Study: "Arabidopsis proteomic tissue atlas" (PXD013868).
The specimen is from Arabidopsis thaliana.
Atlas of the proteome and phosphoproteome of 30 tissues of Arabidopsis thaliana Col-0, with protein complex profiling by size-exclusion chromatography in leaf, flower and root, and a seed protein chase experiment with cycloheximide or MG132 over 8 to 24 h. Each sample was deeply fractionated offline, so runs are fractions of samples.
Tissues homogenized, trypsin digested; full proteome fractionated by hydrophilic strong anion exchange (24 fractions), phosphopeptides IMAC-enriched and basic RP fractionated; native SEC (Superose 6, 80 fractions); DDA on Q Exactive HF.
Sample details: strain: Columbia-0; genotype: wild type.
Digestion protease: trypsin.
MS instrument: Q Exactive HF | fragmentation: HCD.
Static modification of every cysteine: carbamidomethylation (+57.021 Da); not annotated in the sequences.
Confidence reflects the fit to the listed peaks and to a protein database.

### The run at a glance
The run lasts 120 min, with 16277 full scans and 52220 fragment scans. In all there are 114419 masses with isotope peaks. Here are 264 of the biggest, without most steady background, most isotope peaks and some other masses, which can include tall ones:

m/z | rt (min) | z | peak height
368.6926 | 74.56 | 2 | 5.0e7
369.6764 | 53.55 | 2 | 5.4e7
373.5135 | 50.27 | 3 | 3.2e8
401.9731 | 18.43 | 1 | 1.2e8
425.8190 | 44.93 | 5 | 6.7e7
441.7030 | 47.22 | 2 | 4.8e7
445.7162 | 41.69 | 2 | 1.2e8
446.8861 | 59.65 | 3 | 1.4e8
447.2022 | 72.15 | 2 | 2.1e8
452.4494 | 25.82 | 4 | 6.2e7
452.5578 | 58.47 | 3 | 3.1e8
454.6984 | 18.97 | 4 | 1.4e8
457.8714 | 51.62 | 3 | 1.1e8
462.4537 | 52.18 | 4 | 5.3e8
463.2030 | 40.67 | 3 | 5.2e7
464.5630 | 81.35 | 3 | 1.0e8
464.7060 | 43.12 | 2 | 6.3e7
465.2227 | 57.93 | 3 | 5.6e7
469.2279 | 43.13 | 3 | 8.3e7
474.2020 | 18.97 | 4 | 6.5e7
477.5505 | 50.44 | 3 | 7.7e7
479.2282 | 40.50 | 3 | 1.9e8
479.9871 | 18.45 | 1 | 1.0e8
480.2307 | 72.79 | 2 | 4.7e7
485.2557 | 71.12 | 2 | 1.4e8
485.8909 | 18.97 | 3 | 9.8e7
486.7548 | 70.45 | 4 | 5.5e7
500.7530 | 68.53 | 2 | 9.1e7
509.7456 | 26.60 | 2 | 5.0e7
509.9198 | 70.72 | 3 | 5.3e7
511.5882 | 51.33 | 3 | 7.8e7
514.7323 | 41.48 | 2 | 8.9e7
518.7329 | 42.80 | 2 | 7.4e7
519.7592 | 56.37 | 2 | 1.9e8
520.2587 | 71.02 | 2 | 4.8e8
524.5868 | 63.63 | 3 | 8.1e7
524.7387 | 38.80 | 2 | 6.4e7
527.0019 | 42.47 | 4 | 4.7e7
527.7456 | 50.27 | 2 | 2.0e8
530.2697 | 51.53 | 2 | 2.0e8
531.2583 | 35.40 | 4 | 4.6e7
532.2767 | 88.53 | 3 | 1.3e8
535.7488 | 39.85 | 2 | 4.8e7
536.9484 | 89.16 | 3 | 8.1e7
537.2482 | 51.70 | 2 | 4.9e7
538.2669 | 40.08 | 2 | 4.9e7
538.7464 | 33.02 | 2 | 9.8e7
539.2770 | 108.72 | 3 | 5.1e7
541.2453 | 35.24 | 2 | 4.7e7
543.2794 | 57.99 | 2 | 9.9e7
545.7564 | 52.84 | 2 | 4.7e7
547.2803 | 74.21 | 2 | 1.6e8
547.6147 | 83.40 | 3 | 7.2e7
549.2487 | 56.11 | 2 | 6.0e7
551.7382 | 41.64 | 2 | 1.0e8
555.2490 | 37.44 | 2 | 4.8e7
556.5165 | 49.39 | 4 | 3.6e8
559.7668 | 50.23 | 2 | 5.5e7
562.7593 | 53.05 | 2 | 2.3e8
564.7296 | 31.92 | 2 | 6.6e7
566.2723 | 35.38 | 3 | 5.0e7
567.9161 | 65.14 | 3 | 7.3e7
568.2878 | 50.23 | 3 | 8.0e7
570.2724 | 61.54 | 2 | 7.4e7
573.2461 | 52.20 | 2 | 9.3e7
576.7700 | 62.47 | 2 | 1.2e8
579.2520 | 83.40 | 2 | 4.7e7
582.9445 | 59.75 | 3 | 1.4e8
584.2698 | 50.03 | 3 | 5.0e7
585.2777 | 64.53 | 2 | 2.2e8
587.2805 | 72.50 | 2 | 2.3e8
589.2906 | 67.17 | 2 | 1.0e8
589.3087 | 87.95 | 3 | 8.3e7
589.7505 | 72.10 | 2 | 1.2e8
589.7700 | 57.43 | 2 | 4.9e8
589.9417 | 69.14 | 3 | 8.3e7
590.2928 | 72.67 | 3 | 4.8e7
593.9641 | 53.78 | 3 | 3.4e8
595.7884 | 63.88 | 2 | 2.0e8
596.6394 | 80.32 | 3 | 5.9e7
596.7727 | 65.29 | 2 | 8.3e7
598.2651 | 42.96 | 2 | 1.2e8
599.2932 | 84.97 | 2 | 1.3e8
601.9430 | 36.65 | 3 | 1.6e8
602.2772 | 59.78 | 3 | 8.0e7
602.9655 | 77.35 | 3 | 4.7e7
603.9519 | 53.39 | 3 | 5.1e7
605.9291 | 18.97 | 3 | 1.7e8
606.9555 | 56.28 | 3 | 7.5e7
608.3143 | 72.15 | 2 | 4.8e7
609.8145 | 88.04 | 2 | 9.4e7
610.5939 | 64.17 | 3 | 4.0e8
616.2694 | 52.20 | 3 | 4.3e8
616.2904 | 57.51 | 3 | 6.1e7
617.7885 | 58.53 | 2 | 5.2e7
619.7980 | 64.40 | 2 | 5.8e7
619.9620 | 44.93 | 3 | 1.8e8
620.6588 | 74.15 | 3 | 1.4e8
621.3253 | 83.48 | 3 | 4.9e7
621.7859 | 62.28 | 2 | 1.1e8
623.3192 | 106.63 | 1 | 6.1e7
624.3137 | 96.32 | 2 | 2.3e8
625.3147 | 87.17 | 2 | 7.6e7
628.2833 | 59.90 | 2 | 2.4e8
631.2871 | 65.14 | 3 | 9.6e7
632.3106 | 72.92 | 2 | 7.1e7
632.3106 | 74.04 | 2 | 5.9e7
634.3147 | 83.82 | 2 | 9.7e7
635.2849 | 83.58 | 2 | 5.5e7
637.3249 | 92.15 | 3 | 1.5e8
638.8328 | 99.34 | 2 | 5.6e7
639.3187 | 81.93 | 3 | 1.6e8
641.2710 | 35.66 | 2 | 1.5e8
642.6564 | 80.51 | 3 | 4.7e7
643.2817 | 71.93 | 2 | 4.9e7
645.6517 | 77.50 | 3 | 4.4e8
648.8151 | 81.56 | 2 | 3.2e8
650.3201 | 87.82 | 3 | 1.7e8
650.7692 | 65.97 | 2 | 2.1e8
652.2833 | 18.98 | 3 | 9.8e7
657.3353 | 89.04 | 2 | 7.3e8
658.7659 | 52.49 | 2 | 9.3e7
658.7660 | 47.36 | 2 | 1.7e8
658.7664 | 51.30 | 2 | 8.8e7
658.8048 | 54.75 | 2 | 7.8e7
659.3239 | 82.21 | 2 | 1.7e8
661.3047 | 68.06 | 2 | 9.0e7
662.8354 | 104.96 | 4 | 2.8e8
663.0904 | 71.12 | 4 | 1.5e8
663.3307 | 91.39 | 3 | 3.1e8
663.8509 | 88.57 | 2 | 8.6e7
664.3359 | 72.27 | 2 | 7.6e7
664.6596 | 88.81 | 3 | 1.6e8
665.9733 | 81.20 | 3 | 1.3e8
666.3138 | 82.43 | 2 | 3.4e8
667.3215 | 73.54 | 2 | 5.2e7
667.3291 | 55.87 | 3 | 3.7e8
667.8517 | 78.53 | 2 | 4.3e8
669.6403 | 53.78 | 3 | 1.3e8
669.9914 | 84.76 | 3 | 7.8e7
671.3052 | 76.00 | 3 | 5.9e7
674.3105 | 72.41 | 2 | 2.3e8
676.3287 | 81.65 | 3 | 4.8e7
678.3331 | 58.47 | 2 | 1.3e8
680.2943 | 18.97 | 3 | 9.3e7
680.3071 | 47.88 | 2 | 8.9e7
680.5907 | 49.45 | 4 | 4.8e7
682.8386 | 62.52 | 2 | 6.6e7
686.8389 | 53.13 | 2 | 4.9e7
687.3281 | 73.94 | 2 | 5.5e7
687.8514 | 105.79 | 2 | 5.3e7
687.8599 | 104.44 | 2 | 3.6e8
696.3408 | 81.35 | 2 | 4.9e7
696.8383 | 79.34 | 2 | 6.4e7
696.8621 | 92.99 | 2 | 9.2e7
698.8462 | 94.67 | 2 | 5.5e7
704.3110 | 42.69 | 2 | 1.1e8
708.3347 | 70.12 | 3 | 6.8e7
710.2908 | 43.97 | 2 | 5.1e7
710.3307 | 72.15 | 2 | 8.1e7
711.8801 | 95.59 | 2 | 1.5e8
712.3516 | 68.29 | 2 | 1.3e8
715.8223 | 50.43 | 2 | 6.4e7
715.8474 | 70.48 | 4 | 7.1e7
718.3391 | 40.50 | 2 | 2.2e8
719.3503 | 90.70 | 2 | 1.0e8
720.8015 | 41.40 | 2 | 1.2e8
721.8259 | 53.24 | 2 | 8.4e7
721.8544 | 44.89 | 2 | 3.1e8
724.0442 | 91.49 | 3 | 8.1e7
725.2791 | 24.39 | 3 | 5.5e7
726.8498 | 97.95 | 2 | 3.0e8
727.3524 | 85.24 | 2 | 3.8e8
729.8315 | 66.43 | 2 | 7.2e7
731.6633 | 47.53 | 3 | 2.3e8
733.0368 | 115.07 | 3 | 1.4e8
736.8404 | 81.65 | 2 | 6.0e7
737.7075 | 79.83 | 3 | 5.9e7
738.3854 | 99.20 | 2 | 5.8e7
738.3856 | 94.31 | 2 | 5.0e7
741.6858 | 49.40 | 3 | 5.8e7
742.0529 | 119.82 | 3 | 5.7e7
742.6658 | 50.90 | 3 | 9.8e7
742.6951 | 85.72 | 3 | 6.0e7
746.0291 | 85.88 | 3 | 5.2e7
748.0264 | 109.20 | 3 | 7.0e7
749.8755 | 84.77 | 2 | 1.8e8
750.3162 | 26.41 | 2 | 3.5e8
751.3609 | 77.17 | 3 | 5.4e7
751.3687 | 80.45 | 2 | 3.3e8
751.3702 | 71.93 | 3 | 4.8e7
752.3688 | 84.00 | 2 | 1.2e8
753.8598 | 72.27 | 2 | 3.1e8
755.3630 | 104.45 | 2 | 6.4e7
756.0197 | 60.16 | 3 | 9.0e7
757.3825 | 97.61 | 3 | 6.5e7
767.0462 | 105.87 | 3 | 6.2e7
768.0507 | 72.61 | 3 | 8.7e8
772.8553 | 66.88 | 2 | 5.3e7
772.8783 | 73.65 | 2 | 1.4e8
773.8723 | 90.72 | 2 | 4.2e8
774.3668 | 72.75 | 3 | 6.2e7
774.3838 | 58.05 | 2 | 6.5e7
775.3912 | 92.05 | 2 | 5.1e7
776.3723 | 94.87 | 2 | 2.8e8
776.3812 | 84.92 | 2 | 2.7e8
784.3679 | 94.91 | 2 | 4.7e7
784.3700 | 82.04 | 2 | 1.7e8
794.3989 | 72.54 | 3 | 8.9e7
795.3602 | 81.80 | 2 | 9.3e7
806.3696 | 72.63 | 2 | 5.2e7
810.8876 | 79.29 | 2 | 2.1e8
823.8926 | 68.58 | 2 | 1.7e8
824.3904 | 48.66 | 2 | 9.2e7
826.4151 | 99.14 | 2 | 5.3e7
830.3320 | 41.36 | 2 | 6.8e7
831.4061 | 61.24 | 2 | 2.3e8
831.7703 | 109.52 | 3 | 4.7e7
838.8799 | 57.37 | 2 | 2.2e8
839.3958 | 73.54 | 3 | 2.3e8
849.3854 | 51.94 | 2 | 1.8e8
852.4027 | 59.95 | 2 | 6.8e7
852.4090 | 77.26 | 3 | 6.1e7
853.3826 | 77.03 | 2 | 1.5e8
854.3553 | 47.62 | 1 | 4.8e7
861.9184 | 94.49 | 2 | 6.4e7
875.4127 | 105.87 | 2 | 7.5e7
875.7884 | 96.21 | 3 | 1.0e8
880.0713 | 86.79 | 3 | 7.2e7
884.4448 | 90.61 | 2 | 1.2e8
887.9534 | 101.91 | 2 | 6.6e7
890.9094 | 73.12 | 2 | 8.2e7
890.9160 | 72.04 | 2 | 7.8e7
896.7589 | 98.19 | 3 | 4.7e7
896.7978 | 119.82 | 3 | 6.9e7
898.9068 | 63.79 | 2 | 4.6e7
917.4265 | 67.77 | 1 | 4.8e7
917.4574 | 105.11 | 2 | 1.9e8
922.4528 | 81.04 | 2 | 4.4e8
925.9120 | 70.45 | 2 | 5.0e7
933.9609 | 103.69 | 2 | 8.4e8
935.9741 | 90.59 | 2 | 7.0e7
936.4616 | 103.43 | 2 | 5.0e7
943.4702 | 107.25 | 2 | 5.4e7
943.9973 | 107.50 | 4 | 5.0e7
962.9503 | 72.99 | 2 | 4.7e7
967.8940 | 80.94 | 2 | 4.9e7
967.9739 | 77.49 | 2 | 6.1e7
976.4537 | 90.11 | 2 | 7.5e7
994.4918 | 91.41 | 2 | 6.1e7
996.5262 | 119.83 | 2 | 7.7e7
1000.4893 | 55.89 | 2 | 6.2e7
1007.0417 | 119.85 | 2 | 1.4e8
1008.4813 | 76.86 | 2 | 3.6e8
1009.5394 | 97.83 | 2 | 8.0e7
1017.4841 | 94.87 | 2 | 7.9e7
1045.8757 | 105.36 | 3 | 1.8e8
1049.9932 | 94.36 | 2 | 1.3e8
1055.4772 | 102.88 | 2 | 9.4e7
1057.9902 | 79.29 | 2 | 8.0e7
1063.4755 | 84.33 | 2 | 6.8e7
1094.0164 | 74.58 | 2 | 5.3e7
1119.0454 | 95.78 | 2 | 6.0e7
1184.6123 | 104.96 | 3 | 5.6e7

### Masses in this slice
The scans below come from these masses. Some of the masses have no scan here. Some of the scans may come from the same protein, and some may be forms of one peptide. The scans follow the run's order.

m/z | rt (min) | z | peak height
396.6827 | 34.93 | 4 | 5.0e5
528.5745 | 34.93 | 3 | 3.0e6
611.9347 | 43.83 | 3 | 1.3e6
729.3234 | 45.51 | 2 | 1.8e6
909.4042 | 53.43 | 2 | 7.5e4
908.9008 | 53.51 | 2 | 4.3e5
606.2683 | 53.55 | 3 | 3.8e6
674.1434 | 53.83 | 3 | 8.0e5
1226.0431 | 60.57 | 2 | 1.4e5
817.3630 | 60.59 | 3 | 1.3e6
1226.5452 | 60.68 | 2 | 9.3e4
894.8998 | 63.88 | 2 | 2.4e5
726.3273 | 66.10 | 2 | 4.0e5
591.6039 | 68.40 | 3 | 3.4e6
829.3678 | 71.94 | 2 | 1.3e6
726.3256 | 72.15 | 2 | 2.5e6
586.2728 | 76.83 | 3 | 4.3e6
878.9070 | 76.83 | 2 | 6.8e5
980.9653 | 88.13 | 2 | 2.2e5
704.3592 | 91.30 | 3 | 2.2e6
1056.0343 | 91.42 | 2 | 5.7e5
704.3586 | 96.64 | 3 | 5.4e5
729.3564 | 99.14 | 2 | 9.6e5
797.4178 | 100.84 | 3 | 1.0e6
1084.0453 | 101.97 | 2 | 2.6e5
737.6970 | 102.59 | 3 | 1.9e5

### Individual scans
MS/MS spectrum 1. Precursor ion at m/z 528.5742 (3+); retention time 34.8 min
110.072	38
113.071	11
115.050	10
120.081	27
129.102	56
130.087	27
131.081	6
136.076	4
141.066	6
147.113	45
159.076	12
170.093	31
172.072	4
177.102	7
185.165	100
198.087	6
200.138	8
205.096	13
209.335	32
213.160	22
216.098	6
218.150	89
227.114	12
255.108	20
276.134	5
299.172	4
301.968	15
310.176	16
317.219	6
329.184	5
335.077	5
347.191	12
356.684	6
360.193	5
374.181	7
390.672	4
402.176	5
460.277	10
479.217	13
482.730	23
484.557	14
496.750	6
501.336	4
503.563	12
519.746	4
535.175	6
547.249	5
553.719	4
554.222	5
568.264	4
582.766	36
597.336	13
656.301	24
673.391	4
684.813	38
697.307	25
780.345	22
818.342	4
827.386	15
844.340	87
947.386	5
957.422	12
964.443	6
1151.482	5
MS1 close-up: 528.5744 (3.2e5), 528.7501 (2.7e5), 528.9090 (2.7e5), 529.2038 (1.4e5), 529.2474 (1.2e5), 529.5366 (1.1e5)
Ions assigned: 147.113 y1, 218.150 y2, 347.191 y3, 460.277 y4, 597.336 y5, 299.172 y5²⁺, 356.684 y6²⁺, 827.386 y7, 964.443 y8, 482.730 y8²⁺, 547.249 y9²⁺, 582.766 y10²⁺, 656.301 y11²⁺, 684.813 y12²⁺, 115.050 b2, 216.098 b3, 129.102 y1-H2O, 130.087 y1-NH3, 200.138 y2-H2O, 329.184 y3-H2O, 198.087 b3-H2O, 255.108 b4-H2O, 402.176 b5-H2O, 553.719 b11-H2O²⁺, 131.081 int GT-CO, 141.066 int GT-H2O, 159.076 int GT, 177.102 int GF-CO, 205.096 int GF, 276.134 int GFA, 110.072 immonium H, 120.081 immonium F, 554.222 b11-H2O²⁺+i
Hits:
#1 GGTGFAEHDDHLEAK	0.99

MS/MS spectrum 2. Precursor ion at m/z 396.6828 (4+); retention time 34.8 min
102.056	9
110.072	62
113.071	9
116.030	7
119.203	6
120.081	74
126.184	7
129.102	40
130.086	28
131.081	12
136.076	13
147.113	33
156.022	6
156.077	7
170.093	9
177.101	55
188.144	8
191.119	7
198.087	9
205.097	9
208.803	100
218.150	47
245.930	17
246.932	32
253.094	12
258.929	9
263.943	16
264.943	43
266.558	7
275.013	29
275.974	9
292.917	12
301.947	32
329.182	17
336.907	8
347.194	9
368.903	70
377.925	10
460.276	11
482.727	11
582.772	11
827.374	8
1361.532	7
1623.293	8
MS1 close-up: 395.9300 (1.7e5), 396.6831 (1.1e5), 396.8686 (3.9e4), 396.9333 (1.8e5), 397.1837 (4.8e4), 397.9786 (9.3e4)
Same neutral mass as scan 1, in a different charge state and at about the same time. Recurring here: scan 1's y1, y2, y3, y4, y8²⁺ and y10²⁺.
Ions assigned: 147.113 y1, 218.150 y2, 347.194 y3, 460.276 y4, 482.727 y8²⁺, 582.772 y10²⁺, 129.102 y1-H2O, 130.086 y1-NH3, 329.182 y3-H2O, 198.087 b3-H2O, 102.056 immonium E, 110.072 immonium H, 120.081 immonium F
Hits:
#1 GGTGFAEHDDHLEAK	0.99

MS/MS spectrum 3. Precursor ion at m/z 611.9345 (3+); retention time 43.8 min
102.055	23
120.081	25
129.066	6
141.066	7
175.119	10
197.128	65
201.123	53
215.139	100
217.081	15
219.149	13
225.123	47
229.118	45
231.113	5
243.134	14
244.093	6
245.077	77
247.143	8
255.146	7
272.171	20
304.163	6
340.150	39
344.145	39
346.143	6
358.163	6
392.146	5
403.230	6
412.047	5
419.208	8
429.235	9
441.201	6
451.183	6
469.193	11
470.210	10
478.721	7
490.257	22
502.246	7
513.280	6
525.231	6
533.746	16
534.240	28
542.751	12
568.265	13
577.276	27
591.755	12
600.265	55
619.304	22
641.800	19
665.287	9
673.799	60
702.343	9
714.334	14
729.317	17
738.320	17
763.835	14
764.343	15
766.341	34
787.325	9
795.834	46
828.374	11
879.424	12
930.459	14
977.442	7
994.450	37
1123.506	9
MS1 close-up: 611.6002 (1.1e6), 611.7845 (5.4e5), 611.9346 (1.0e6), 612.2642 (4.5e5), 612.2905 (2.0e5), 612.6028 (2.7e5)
Ions assigned: 175.119 y1, 272.171 y2, 419.208 y3, 577.276 y5, 714.334 y6, 828.374 y7, 478.721 y8²⁺, 542.751 y9²⁺, 600.265 y10²⁺, 673.799 y11²⁺, 738.320 y12²⁺, 795.834 y13²⁺, 243.134 b2, 358.163 b3, 255.146 y2-NH3, 513.280 y5-CH4SO, 470.210 y8-NH3²⁺, 533.746 y9-H2O²⁺, 534.240 y9-NH3²⁺, 568.265 y10-CH4SO²⁺, 591.755 y10-NH3²⁺, 641.800 y11-CH4SO²⁺, 665.287 y11-NH3²⁺, 729.317 y12-H2O²⁺, 763.835 y13-CH4SO²⁺, 787.325 y13-NH3²⁺, 225.123 b2-H2O, 340.150 b3-H2O, 469.193 b4-H2O, 102.055 a1, 215.139 a2, 201.123 int LD-CO, 217.081 int DE-CO, 229.118 int LD, 244.093 int DQ, 245.077 int DE, 392.146 int DEF, 120.081 immonium F, 764.343 y13-CH4SO²⁺+i
Hits:
#1 ELDEFDQQNHSAM(ox)PR as its M+1 isotope	0.99

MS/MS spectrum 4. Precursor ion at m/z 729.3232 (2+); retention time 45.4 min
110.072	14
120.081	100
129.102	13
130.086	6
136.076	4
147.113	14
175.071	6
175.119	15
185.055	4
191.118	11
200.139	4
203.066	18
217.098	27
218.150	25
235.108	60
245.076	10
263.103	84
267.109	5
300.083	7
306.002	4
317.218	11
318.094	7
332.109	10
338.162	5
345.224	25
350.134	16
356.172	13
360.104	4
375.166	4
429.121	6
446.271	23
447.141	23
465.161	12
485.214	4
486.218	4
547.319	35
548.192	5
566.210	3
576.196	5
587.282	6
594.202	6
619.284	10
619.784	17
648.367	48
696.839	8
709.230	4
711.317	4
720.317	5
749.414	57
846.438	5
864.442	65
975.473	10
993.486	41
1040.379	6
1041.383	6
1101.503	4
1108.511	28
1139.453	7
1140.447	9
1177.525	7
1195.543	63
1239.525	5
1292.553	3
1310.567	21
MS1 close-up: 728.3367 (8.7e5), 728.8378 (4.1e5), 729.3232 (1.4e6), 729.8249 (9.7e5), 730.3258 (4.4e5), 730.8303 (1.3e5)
Ions assigned: 175.119 y1, 345.224 y3, 446.271 y4, 547.319 y5, 648.367 y6, 749.414 y7, 864.442 y8, 993.486 y9, 1108.511 y10, 1195.543 y11, 1310.567 y12, 263.103 b2, 350.134 b3, 465.161 b4, 594.202 b5, 709.230 b6, 846.438 y8-H2O, 975.473 y9-H2O, 1177.525 y11-H2O, 1292.553 y12-H2O, 576.196 b5-H2O, 235.108 a2, 566.210 a5, 720.317 p-H2O²⁺, 175.071 int DS-CO, 185.055 int DS-H2O, 203.066 int DS, 245.076 int DE, 300.083 int DSD-H2O, 318.094 int DSD, 332.109 int SDE, 360.104 int DED, 120.081 immonium F
Hits:
#1 FDSDEDTTTTGLR	0.99

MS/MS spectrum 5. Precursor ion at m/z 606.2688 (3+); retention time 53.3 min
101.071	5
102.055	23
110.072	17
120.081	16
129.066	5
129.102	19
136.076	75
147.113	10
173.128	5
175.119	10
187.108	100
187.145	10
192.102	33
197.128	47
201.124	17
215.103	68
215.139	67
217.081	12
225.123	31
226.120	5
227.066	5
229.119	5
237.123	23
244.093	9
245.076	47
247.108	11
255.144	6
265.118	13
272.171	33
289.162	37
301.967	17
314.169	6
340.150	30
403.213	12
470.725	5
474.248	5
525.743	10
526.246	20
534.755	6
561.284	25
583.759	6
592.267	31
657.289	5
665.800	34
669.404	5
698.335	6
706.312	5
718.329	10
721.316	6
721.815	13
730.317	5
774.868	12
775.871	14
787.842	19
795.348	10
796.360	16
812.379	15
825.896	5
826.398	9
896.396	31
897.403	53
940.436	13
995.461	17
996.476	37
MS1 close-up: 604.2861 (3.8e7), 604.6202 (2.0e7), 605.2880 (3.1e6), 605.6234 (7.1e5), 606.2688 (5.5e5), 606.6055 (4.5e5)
Ions assigned: 175.119 y1, 272.171 y2, 403.213 y3, 474.248 y4, 561.284 y5, 698.335 y6, 812.379 y7, 940.436 y8, 470.725 y8²⁺, 534.755 y9²⁺, 592.267 y10²⁺, 665.800 y11²⁺, 730.317 y12²⁺, 787.842 y13²⁺, 255.144 y2-NH3, 229.119 y4-NH3²⁺, 795.348 y7-NH3, 525.743 y9-H2O²⁺, 526.246 y9-NH3²⁺, 583.759 y10-NH3²⁺, 657.289 y11-NH3²⁺, 721.316 y12-H2O²⁺, 721.815 y12-NH3²⁺, 225.123 b2-H2O, 340.150 b3-H2O, 102.055 a1, 215.139 a2, 101.071 immonium Q, 110.072 immonium H, 120.081 immonium F
Hits:
#1 ELDEFDQQNHSAMPR	0.99

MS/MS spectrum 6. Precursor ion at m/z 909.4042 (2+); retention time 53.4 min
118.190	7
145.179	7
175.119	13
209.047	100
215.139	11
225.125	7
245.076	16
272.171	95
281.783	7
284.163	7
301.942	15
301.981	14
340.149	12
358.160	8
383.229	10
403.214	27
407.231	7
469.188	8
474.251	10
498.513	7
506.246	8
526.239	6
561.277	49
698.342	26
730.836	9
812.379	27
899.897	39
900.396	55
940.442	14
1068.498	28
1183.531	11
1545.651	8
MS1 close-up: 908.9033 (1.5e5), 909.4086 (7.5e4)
Ions assigned: 175.119 y1, 272.171 y2, 403.214 y3, 474.251 y4, 561.277 y5, 698.342 y6, 812.379 y7, 940.442 y8, 1068.498 y9, 1183.531 y10, 358.160 b3, 1545.651 b13, 526.239 y9-NH3²⁺, 225.125 b2-H2O, 340.149 b3-H2O, 469.188 b4-H2O, 215.139 a2, 899.897 p-H2O²⁺, 900.396 p-NH3²⁺, 245.076 int DE
Hits:
#1 ELDEFDQQNHSAMPR as its M+1 isotope	0.99

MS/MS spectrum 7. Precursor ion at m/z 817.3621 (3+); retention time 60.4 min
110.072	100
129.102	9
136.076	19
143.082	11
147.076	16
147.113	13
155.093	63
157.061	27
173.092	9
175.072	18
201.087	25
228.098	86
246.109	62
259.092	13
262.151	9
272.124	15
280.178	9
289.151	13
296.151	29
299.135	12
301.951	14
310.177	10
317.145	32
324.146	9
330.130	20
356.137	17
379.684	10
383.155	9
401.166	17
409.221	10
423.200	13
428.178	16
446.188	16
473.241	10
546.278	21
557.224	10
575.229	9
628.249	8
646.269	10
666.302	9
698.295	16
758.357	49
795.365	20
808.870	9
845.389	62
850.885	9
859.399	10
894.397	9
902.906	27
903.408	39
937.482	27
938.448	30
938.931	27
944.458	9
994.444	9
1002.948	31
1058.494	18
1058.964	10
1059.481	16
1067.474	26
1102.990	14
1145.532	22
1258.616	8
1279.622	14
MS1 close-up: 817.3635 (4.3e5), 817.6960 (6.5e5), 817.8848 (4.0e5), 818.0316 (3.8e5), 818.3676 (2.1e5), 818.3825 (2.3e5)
Ions assigned: 262.151 y2, 409.221 y3, 546.278 y4, 758.357 y6, 379.684 y6²⁺, 845.389 y7, 423.200 y7²⁺, 944.458 y8, 1058.494 y9, 1145.532 y10, 1258.616 y11, 795.365 y14²⁺, 859.399 y15²⁺, 902.906 y16²⁺, 1002.948 y18²⁺, 1067.474 y19²⁺, 1102.990 y20²⁺, 175.072 b2, 246.109 b3, 317.145 b4, 446.188 b5, 575.229 b6, 646.269 b7, 850.885 y15-NH3²⁺, 894.397 y16-NH3²⁺, 994.444 y18-NH3²⁺, 1058.964 y19-NH3²⁺, 157.061 b2-H2O, 228.098 b3-H2O, 299.135 b4-H2O, 428.178 b5-H2O, 557.224 b6-H2O, 628.249 b7-H2O, 147.076 a2, 289.151 a4, 143.082 int AA, 173.092 int AE-CO, 201.087 int AE, 259.092 int EE, 272.124 int AAE, 330.130 int AEE, 401.166 int AAEE, 110.072 immonium H, 903.408 y16²⁺+i
Hits:
#1 SSAAEEASQSEDLSNVSPDHFSR	0.99

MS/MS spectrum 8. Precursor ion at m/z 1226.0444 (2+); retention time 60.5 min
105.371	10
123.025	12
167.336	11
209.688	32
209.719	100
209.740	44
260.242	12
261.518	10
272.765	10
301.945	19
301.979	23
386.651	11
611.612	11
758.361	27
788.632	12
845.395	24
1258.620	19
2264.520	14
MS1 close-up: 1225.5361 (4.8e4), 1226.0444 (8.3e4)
Ions assigned: 758.361 y6, 845.395 y7, 1258.620 y11
Hits:
#1 SSAAEEASQSEDLSNVSPDHFSR as its M+1 isotope	0.60

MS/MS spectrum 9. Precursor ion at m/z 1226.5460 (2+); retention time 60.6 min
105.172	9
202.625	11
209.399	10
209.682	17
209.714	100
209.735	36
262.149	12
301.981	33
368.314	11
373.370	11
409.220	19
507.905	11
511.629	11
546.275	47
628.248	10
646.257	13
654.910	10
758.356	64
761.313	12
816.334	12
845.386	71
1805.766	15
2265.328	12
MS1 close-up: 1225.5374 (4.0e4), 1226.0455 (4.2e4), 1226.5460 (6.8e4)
Ions assigned: 262.149 y2, 409.220 y3, 546.275 y4, 758.356 y6, 845.386 y7, 628.248 b7-H2O
Hits:
#1 SSAAEEASQSEDLSNVSPDHFSR as its M+2 isotope	0.85

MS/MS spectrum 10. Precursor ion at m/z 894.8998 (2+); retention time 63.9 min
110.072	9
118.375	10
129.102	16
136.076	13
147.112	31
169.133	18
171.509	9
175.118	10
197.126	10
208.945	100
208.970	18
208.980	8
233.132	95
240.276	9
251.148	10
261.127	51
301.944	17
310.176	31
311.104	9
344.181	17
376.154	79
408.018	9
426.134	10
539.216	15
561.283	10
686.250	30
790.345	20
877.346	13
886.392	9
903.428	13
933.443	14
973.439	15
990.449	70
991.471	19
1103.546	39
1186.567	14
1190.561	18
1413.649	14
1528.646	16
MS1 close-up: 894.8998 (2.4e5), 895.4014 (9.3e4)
Ions assigned: 147.112 y1, 310.176 y2, 561.283 y4, 790.345 y6, 903.428 y7, 990.449 y8, 1103.546 y9, 1413.649 y11, 261.127 b2, 376.154 b3, 539.216 b4, 686.250 b5, 129.102 y1-H2O, 973.439 y8-NH3, 197.126 b2-CH4SO, 233.132 a2, 886.392 p-NH3²⁺, 311.104 int YM(ox), 426.134 int DYM(ox), 110.072 immonium H, 136.076 immonium Y
Hits:
#1 M(ox)IDYM(ox)ISINDNHYK	0.99

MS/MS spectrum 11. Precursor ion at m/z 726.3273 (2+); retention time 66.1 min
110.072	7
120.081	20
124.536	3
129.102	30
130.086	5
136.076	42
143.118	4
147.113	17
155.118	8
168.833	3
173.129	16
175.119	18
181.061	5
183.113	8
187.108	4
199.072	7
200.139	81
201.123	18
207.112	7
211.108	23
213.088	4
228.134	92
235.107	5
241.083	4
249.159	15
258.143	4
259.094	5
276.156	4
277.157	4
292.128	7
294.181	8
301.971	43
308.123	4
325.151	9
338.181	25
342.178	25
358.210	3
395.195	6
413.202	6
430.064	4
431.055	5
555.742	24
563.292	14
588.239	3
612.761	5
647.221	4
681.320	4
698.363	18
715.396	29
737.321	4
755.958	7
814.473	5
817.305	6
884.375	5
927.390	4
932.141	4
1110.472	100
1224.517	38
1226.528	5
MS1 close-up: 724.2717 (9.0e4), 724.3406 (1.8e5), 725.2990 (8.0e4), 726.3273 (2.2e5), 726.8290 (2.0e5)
Ions assigned: 147.113 y1, 294.181 y2, 884.375 y6, 1110.472 y8, 555.742 y8²⁺, 1224.517 y9, 612.761 y9²⁺, 228.134 b2, 342.178 b3, 129.102 y1-H2O, 130.086 y1-NH3, 277.157 y2-NH3, 211.108 b2-NH3, 325.151 b3-NH3, 200.139 a2, 241.083 int EE-H2O, 259.094 int EE, 120.081 immonium F
Hits:
#1 NLNPEW(diox)NEEFK	0.75

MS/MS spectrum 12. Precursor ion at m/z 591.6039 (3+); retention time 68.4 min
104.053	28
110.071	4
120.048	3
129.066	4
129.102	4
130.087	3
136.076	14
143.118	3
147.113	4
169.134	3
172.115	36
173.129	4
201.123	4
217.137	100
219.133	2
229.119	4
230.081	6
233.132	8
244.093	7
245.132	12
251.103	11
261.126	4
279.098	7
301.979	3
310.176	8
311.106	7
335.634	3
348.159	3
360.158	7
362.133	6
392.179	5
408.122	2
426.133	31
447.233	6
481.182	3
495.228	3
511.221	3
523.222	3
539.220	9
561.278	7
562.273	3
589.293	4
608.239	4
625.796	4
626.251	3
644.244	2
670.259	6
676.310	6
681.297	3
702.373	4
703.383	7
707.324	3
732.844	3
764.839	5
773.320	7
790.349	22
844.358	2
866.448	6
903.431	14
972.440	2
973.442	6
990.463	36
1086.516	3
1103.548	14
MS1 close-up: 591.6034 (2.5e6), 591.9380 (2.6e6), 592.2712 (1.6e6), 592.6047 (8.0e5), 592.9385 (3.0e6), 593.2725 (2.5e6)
Against scan 10, the neutral mass is about 16.00 Da lighter. The peaks in common include that scan's y1, y2, y4, y6, y7, y8 and y9. Shifted by that mass: scan 10's b2 to 245.132, b3 to 360.158, b4 to 523.222, b5 to 670.259.
Ions assigned: 147.113 y1, 310.176 y2, 447.233 y3, 561.278 y4, 676.310 y5, 790.349 y6, 903.431 y7, 990.463 y8, 1103.548 y9, 625.796 y10²⁺, 707.324 y11²⁺, 764.839 y12²⁺, 245.132 b2, 360.158 b3, 523.222 b4, 670.259 b5, 129.102 y1-H2O, 130.087 y1-NH3, 773.320 y6-NH3, 973.442 y8-NH3, 1086.516 y9-NH3, 732.844 y12-CH4SO²⁺, 217.137 a2, 495.228 a4, 173.129 int IS-CO, 201.123 int IS, 229.119 int ID, 233.132 int M(ox)I-CO, 251.103 int DY-CO, 261.126 int M(ox)I, 279.098 int DY, 311.106 int YM(ox), 348.159 int M(ox)IS, 392.179 int IDY, 426.133 int DYM(ox), 481.182 int NDNH, 511.221 int YM(ox)IS, 539.220 int IDYM(ox), 104.053 immonium M, 110.071 immonium H, 136.076 immonium Y
Hits:
#1 MIDYM(ox)ISINDNHYK	0.99

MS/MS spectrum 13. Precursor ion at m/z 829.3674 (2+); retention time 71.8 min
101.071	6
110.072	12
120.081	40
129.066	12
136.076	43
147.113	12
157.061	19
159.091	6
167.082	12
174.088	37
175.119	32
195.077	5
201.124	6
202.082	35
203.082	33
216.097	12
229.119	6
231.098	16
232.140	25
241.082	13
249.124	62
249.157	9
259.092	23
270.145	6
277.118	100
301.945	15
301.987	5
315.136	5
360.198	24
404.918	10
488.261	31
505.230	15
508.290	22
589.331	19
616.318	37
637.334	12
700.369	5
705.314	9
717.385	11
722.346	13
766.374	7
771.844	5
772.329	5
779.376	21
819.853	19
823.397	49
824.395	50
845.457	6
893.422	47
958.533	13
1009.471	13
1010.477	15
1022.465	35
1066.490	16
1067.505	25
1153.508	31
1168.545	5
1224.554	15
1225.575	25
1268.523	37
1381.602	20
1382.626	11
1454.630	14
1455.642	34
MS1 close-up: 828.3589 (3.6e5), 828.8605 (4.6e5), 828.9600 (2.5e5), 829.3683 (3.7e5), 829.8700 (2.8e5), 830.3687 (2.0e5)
Ions assigned: 175.119 y1, 232.140 y2, 360.198 y3, 488.261 y4, 616.318 y5, 779.376 y6, 893.422 y7, 1022.465 y8, 1153.508 y9, 1268.523 y10, 1381.602 y11, 277.118 b2, 505.230 b4, 249.124 a2, 201.124 int LD-CO, 229.119 int LD, 101.071 immonium Q, 120.081 immonium F, 136.076 immonium Y
Hits:
#1 FELDMENYQQQGR	0.99

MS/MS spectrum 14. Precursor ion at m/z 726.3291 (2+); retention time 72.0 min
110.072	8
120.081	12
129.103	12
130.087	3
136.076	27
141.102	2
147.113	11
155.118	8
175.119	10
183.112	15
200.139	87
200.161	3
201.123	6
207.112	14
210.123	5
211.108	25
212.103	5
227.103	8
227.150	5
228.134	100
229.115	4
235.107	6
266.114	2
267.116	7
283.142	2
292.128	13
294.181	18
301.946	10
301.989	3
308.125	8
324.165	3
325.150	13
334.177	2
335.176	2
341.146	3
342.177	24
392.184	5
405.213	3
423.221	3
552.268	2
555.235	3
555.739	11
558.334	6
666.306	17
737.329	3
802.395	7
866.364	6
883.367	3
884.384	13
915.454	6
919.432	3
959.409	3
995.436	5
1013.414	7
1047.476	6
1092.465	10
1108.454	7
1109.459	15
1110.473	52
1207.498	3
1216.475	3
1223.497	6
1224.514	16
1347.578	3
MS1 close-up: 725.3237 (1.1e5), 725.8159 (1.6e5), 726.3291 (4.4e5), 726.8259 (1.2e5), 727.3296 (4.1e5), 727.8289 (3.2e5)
Ions assigned: 147.113 y1, 294.181 y2, 423.221 y3, 552.268 y4, 666.306 y5, 884.384 y6, 1013.414 y7, 1110.473 y8, 555.739 y8²⁺, 1224.514 y9, 228.134 b2, 342.177 b3, 129.103 y1-H2O, 130.087 y1-NH3, 405.213 y3-H2O, 866.364 y6-H2O, 1092.465 y8-H2O, 1207.498 y9-NH3, 210.123 b2-H2O, 211.108 b2-NH3, 324.165 b3-H2O, 325.150 b3-NH3, 883.367 b7-NH3, 200.139 a2, 212.103 int NP, 227.103 int PE, 341.146 int NPE, 120.081 immonium F
Hits:
#1 NLNPEW(diox)NEEFK	0.90

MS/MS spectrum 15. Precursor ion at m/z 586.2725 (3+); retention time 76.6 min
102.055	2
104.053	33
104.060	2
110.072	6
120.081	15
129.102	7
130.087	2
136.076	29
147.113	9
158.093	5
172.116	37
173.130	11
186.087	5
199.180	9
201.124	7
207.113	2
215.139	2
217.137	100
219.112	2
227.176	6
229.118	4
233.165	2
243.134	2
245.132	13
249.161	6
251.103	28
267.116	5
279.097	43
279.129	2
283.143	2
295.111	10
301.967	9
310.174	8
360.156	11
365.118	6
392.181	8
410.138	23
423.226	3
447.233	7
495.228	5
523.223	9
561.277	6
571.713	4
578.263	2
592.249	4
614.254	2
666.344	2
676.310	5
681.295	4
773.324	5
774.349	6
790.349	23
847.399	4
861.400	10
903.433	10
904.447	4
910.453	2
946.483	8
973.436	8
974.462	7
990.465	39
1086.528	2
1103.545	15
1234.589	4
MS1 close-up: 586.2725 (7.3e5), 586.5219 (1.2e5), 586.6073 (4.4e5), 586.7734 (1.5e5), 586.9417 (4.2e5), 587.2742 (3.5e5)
Compared with scan 12, the neutral mass is about 15.99 Da lighter. Shared peaks include scan 12's y2, y3, y4, y5, y6, y7, y8 and y9.
Ions assigned: 147.113 y1, 310.174 y2, 447.233 y3, 561.277 y4, 676.310 y5, 790.349 y6, 903.433 y7, 990.465 y8, 1103.545 y9, 1234.589 y10, 245.132 b2, 360.156 b3, 523.223 b4, 129.102 y1-H2O, 130.087 y1-NH3, 773.324 y6-NH3, 973.436 y8-NH3, 1086.528 y9-NH3, 217.137 a2, 495.228 a4, 173.130 int IS-CO, 201.124 int IS, 229.118 int ID, 251.103 int DY-CO, 267.116 int YM-CO, 279.097 int DY, 295.111 int YM, 392.181 int IDY, 410.138 int DYM, 104.053 immonium M, 110.072 immonium H, 136.076 immonium Y
Hits:
#1 MIDYMISINDNHYK	0.99

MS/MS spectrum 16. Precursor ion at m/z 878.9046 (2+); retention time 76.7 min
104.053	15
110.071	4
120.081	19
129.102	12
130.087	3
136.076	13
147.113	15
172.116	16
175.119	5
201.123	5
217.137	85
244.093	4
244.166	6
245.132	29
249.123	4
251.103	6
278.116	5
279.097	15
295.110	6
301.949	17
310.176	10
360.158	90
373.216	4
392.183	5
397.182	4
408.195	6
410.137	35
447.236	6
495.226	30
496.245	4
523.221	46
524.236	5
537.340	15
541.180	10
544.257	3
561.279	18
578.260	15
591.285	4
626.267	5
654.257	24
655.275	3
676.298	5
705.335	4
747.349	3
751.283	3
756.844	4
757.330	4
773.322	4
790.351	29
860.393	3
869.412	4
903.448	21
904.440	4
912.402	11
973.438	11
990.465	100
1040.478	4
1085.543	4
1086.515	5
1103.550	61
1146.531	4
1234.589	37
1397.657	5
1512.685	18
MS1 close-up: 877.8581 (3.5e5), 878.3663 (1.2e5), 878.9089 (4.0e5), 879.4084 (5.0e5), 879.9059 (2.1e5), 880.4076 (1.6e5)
The same neutral mass as scan 15, at another charge and at about the same time. Recurring here: that scan's y2, y3, y4, y5, y6, y8, y9 and y10.
Ions assigned: 147.113 y1, 310.176 y2, 447.236 y3, 561.279 y4, 676.298 y5, 790.351 y6, 990.465 y8, 1103.550 y9, 1234.589 y10, 1397.657 y11, 1512.685 y12, 756.844 y12²⁺, 245.132 b2, 360.158 b3, 523.221 b4, 654.257 b5, 129.102 y1-H2O, 130.087 y1-NH3, 544.257 y4-NH3, 773.322 y6-NH3, 973.438 y8-NH3, 1085.543 y9-H2O, 1086.515 y9-NH3, 217.137 a2, 495.226 a4, 626.267 a5, 201.123 int IS, 251.103 int DY-CO, 279.097 int DY, 295.110 int YM, 392.183 int IDY, 408.195 int YMI, 410.137 int DYM, 104.053 immonium M, 110.071 immonium H, 136.076 immonium Y
Hits:
#1 MIDYMISINDNHYK	0.99

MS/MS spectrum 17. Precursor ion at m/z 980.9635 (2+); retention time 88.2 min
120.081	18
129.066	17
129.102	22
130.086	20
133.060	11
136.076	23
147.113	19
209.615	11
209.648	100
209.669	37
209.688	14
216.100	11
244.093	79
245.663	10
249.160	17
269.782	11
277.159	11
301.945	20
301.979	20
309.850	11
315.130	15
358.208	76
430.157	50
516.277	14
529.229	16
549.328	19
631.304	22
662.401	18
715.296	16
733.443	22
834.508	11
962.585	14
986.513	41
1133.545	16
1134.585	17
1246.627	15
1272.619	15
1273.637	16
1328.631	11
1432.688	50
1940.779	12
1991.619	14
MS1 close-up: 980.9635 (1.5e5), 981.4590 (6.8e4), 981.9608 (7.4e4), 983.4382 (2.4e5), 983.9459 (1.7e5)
Ions assigned: 147.113 y1, 358.208 y3, 516.277 y5, 631.304 y6, 986.513 y9, 1133.545 y10, 1246.627 y11, 1432.688 y13, 244.093 b2, 315.130 b3, 430.157 b4, 529.229 b5, 715.296 b7, 129.102 y1-H2O, 130.086 y1-NH3, 216.100 a2
Hits:
#1 N(deam)QADVDALM(ox)LELDGTPNK	0.80
#2 NQ(deam)ADVDALM(ox)LELDGTPNK	0.20

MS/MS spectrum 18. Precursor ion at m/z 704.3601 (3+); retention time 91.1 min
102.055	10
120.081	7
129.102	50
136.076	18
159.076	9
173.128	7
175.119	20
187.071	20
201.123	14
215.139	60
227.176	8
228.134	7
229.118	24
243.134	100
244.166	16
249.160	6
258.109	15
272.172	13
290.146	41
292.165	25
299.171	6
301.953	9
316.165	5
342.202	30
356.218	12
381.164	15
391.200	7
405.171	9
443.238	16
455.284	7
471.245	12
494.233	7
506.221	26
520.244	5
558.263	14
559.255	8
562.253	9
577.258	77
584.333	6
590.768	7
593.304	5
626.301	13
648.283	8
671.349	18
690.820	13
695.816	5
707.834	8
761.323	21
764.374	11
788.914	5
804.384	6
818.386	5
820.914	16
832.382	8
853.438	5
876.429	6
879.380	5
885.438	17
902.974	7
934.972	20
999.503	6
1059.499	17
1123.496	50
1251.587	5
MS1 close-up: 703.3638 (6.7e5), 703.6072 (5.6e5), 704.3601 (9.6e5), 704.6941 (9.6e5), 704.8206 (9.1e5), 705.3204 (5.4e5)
Ions assigned: 244.166 y2, 391.200 y3, 520.244 y4, 879.380 y7, 1123.496 y9, 562.253 y9²⁺, 1251.587 y10, 626.301 y10²⁺, 707.834 y11²⁺, 764.374 y12²⁺, 820.914 y13²⁺, 885.438 y14²⁺, 934.972 y15²⁺, 243.134 b2, 342.202 b3, 471.245 b4, 584.333 b5, 129.102 y1-H2O, 1059.499 y9-CH4SO, 788.914 y13-CH4SO²⁺, 853.438 y14-CH4SO²⁺, 876.429 y14-H2O²⁺, 902.974 y15-CH4SO²⁺, 215.139 a2, 201.123 int EV-CO, 227.176 int LL, 229.118 int EV, 292.165 int YK, 356.218 int ELL, 455.284 int VELL, 102.055 immonium E, 120.081 immonium F, 136.076 immonium Y
Hits:
#1 LEVELLYKPFTEEEM(ox)PK	0.99

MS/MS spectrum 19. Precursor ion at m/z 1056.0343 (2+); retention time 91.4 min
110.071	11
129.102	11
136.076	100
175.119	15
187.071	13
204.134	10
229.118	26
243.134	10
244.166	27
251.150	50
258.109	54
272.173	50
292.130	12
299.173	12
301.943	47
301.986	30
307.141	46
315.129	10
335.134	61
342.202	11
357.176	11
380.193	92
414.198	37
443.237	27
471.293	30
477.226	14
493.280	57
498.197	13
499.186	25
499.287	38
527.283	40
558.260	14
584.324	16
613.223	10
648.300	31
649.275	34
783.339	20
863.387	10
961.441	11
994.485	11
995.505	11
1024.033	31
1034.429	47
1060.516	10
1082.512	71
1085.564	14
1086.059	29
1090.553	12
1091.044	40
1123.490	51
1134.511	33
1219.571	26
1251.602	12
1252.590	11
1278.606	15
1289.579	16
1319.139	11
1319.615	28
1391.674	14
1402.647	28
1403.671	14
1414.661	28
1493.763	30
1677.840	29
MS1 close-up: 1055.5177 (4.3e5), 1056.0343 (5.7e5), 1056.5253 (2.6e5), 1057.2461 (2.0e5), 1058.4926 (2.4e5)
Same neutral mass as scan 18, in a different charge state and at about the same time. The peaks in common include scan 18's b2, b3, b5, y2, y9 and y10.
Ions assigned: 244.166 y2, 649.275 y5, 1123.490 y9, 1251.602 y10, 1414.661 y11, 243.134 b2, 342.202 b3, 584.324 b5, 129.102 y1-H2O, 1024.033 p-CH4SO²⁺, 136.076 immonium Y
Hits:
#1 LEVELLYKPFTEEEM(ox)PK	0.99
Probable co-eluting peptide: VEQGIPEDDPRNPAVIADLVGDNVGDCAAR, 3+, precursor 1054.84. Ions: 175.119 y1, 229.118 b2, 357.176 b3, 414.198 b4, 477.226 y4, 527.283 b5, 1034.429 y10

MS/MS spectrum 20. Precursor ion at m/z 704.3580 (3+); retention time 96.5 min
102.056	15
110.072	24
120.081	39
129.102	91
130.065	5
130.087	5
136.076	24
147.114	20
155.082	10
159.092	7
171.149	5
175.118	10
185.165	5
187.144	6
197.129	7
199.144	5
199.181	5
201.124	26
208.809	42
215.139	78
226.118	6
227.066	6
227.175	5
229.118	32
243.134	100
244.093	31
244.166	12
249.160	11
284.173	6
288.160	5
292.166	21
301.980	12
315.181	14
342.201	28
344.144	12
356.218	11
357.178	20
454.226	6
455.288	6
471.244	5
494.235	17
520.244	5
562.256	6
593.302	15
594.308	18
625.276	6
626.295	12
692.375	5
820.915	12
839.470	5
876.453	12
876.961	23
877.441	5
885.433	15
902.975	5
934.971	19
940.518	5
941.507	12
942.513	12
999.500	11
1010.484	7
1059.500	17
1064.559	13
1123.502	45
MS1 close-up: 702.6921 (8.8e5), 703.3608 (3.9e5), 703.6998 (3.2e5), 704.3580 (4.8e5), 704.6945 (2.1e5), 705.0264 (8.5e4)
The same neutral mass as scan 19, at another charge, but 5 min later. The peaks in common include scan 19's b2, b3, y2 and y9.
Ions assigned: 147.114 y1, 244.166 y2, 520.244 y4, 1123.502 y9, 562.256 y9²⁺, 626.295 y10²⁺, 820.915 y13²⁺, 885.433 y14²⁺, 934.971 y15²⁺, 999.500 y16²⁺, 243.134 b2, 342.201 b3, 471.244 b4, 129.102 y1-H2O, 130.087 y1-NH3, 1059.500 y9-CH4SO, 902.975 y15-CH4SO²⁺, 215.139 a2, 199.181 int LL-CO, 201.124 int EV-CO, 227.175 int LL, 229.118 int EV, 292.166 int YK, 356.218 int ELL, 455.288 int VELL, 102.056 immonium E, 120.081 immonium F, 136.076 immonium Y
Hits:
#1 LEVELLYKPFTEEEM(ox)PK	0.99

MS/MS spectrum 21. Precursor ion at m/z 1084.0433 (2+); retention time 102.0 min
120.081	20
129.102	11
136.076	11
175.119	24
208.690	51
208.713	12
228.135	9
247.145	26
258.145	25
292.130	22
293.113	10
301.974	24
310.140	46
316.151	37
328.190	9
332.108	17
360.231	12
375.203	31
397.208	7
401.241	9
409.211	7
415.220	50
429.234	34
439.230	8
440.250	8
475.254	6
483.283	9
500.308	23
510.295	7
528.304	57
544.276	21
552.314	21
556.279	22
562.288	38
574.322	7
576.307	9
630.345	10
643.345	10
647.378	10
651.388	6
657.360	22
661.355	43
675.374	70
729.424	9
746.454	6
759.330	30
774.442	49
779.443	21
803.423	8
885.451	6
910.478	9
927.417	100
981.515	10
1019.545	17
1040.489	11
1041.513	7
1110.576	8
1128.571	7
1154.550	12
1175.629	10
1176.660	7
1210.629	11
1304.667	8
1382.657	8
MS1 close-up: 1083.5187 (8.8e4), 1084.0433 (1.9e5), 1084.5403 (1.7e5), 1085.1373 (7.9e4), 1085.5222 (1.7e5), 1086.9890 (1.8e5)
Ions assigned: 175.119 y1, 759.330 y6, 927.417 y8, 1154.550 y10, 1382.657 y12, 258.145 b3, 1110.576 b11-NH3
Hits:
#1 SAVVSLDLDLNLPAPEDENR	0.60
#2 VLSSLQRFRCSYNFSFR	0.15
Probable co-eluting peptide: SDEYSQDMTQAMGAVLTYR, 2+, precursor 1083.48. Ions: 332.108 b3, 439.230 y3, 552.314 y4, 651.388 y5, 779.443 y7, 910.478 y8, 981.515 y9, 1210.629 y11

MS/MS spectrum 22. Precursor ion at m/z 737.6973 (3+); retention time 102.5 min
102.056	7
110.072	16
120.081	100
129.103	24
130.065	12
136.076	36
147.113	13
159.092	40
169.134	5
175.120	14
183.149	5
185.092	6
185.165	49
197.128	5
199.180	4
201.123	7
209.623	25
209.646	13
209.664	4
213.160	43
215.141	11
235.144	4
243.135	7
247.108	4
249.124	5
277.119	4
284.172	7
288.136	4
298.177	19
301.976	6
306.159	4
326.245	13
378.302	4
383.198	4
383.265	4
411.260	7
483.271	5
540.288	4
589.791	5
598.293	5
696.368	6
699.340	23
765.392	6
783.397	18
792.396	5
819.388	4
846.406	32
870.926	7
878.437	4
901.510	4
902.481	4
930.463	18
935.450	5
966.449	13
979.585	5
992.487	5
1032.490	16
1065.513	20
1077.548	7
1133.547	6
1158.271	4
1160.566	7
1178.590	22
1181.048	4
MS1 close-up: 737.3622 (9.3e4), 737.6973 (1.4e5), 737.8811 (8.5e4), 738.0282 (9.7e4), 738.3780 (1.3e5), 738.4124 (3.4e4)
Ions assigned: 147.113 y1, 284.172 y2, 483.271 y4, 598.293 y5, 699.340 y6, 846.406 y7, 1032.490 y8, 1133.547 y9, 696.368 b6, 783.397 b7, 930.463 b8, 1077.548 b9, 1178.590 b10, 589.791 b10²⁺, 129.103 y1-H2O, 765.392 b7-H2O, 383.198 b7-H2O²⁺, 1160.566 b10-H2O, 249.124 int FT, 288.136 int TW, 102.056 immonium E, 110.072 immonium H, 120.081 immonium F, 159.092 immonium W
Hits:
#1 RALPEESFFTWFTDAQHK as its M+1 isotope	0.99

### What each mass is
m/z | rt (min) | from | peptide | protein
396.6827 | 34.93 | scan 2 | GGTGFAEHDDHLEAK | CSU1
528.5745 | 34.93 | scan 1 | GGTGFAEHDDHLEAK | CSU1
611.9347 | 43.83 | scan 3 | ELDEFDQQNHSAM(ox)PR as its M+1 isotope | CSU1
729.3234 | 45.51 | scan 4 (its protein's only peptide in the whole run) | FDSDEDTTTTGLR | hypothetical protein (A0A654FJC0) (rests on one peptide)
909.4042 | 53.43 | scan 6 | ELDEFDQQNHSAMPR as its M+1 isotope | CSU1
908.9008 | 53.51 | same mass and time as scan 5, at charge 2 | ELDEFDQQNHSAMPR | CSU1
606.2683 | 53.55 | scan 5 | ELDEFDQQNHSAMPR | CSU1
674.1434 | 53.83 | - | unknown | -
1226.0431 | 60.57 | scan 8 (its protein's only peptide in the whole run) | SSAAEEASQSEDLSNVSPDHFSR as its M+1 isotope (uncertain) | SNX3, if the peptide is right (rests on one peptide)
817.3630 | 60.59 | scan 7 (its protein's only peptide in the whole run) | SSAAEEASQSEDLSNVSPDHFSR | SNX3 (rests on one peptide)
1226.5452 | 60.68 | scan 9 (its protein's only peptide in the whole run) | SSAAEEASQSEDLSNVSPDHFSR as its M+2 isotope | SNX3 (rests on one peptide)
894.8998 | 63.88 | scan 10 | M(ox)IDYM(ox)ISINDNHYK | At1g31730
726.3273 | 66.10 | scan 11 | NLNPEW(diox)NEEFK (uncertain) | SYT1, if the peptide is right
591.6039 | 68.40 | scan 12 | MIDYM(ox)ISINDNHYK | At1g31730
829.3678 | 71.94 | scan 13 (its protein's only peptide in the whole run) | FELDMENYQQQGR | OPT2 (rests on one peptide)
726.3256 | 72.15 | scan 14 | NLNPEW(diox)NEEFK | SYT1
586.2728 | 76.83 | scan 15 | MIDYMISINDNHYK | At1g31730
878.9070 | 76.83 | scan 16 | MIDYMISINDNHYK | At1g31730
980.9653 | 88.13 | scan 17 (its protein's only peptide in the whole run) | N(deam)QADVDALM(ox)LELDGTPNK (site uncertain) | ENO1 (rests on one peptide)
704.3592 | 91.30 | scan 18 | LEVELLYKPFTEEEM(ox)PK | SYT1
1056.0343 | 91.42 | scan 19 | LEVELLYKPFTEEEM(ox)PK | SYT1
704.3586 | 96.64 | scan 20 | LEVELLYKPFTEEEM(ox)PK | SYT1
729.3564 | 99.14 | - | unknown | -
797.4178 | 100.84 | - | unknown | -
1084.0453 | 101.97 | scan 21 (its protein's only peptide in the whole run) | SAVVSLDLDLNLPAPEDENR (uncertain) | F18K10.4, if the peptide is right (rests on one peptide)
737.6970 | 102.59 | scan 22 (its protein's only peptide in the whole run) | RALPEESFFTWFTDAQHK as its M+1 isotope | NRP1 (rests on one peptide)

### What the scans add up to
- Scans 1, 2, 3, 5 and 6: 2 peptides of E3 ubiquitin-protein ligase CSU1 (CSU1, Q9SY88). These scans cover residues 107-121 and 277-291 of its 310 residues.
- Scans 14, 18, 19 and 20: 2 peptides of Synaptotagmin-1 (SYT1, Q9SKR2). These scans cover residues 305-315 and 384-400 of its 541 residues. Scan 11 may belong here too.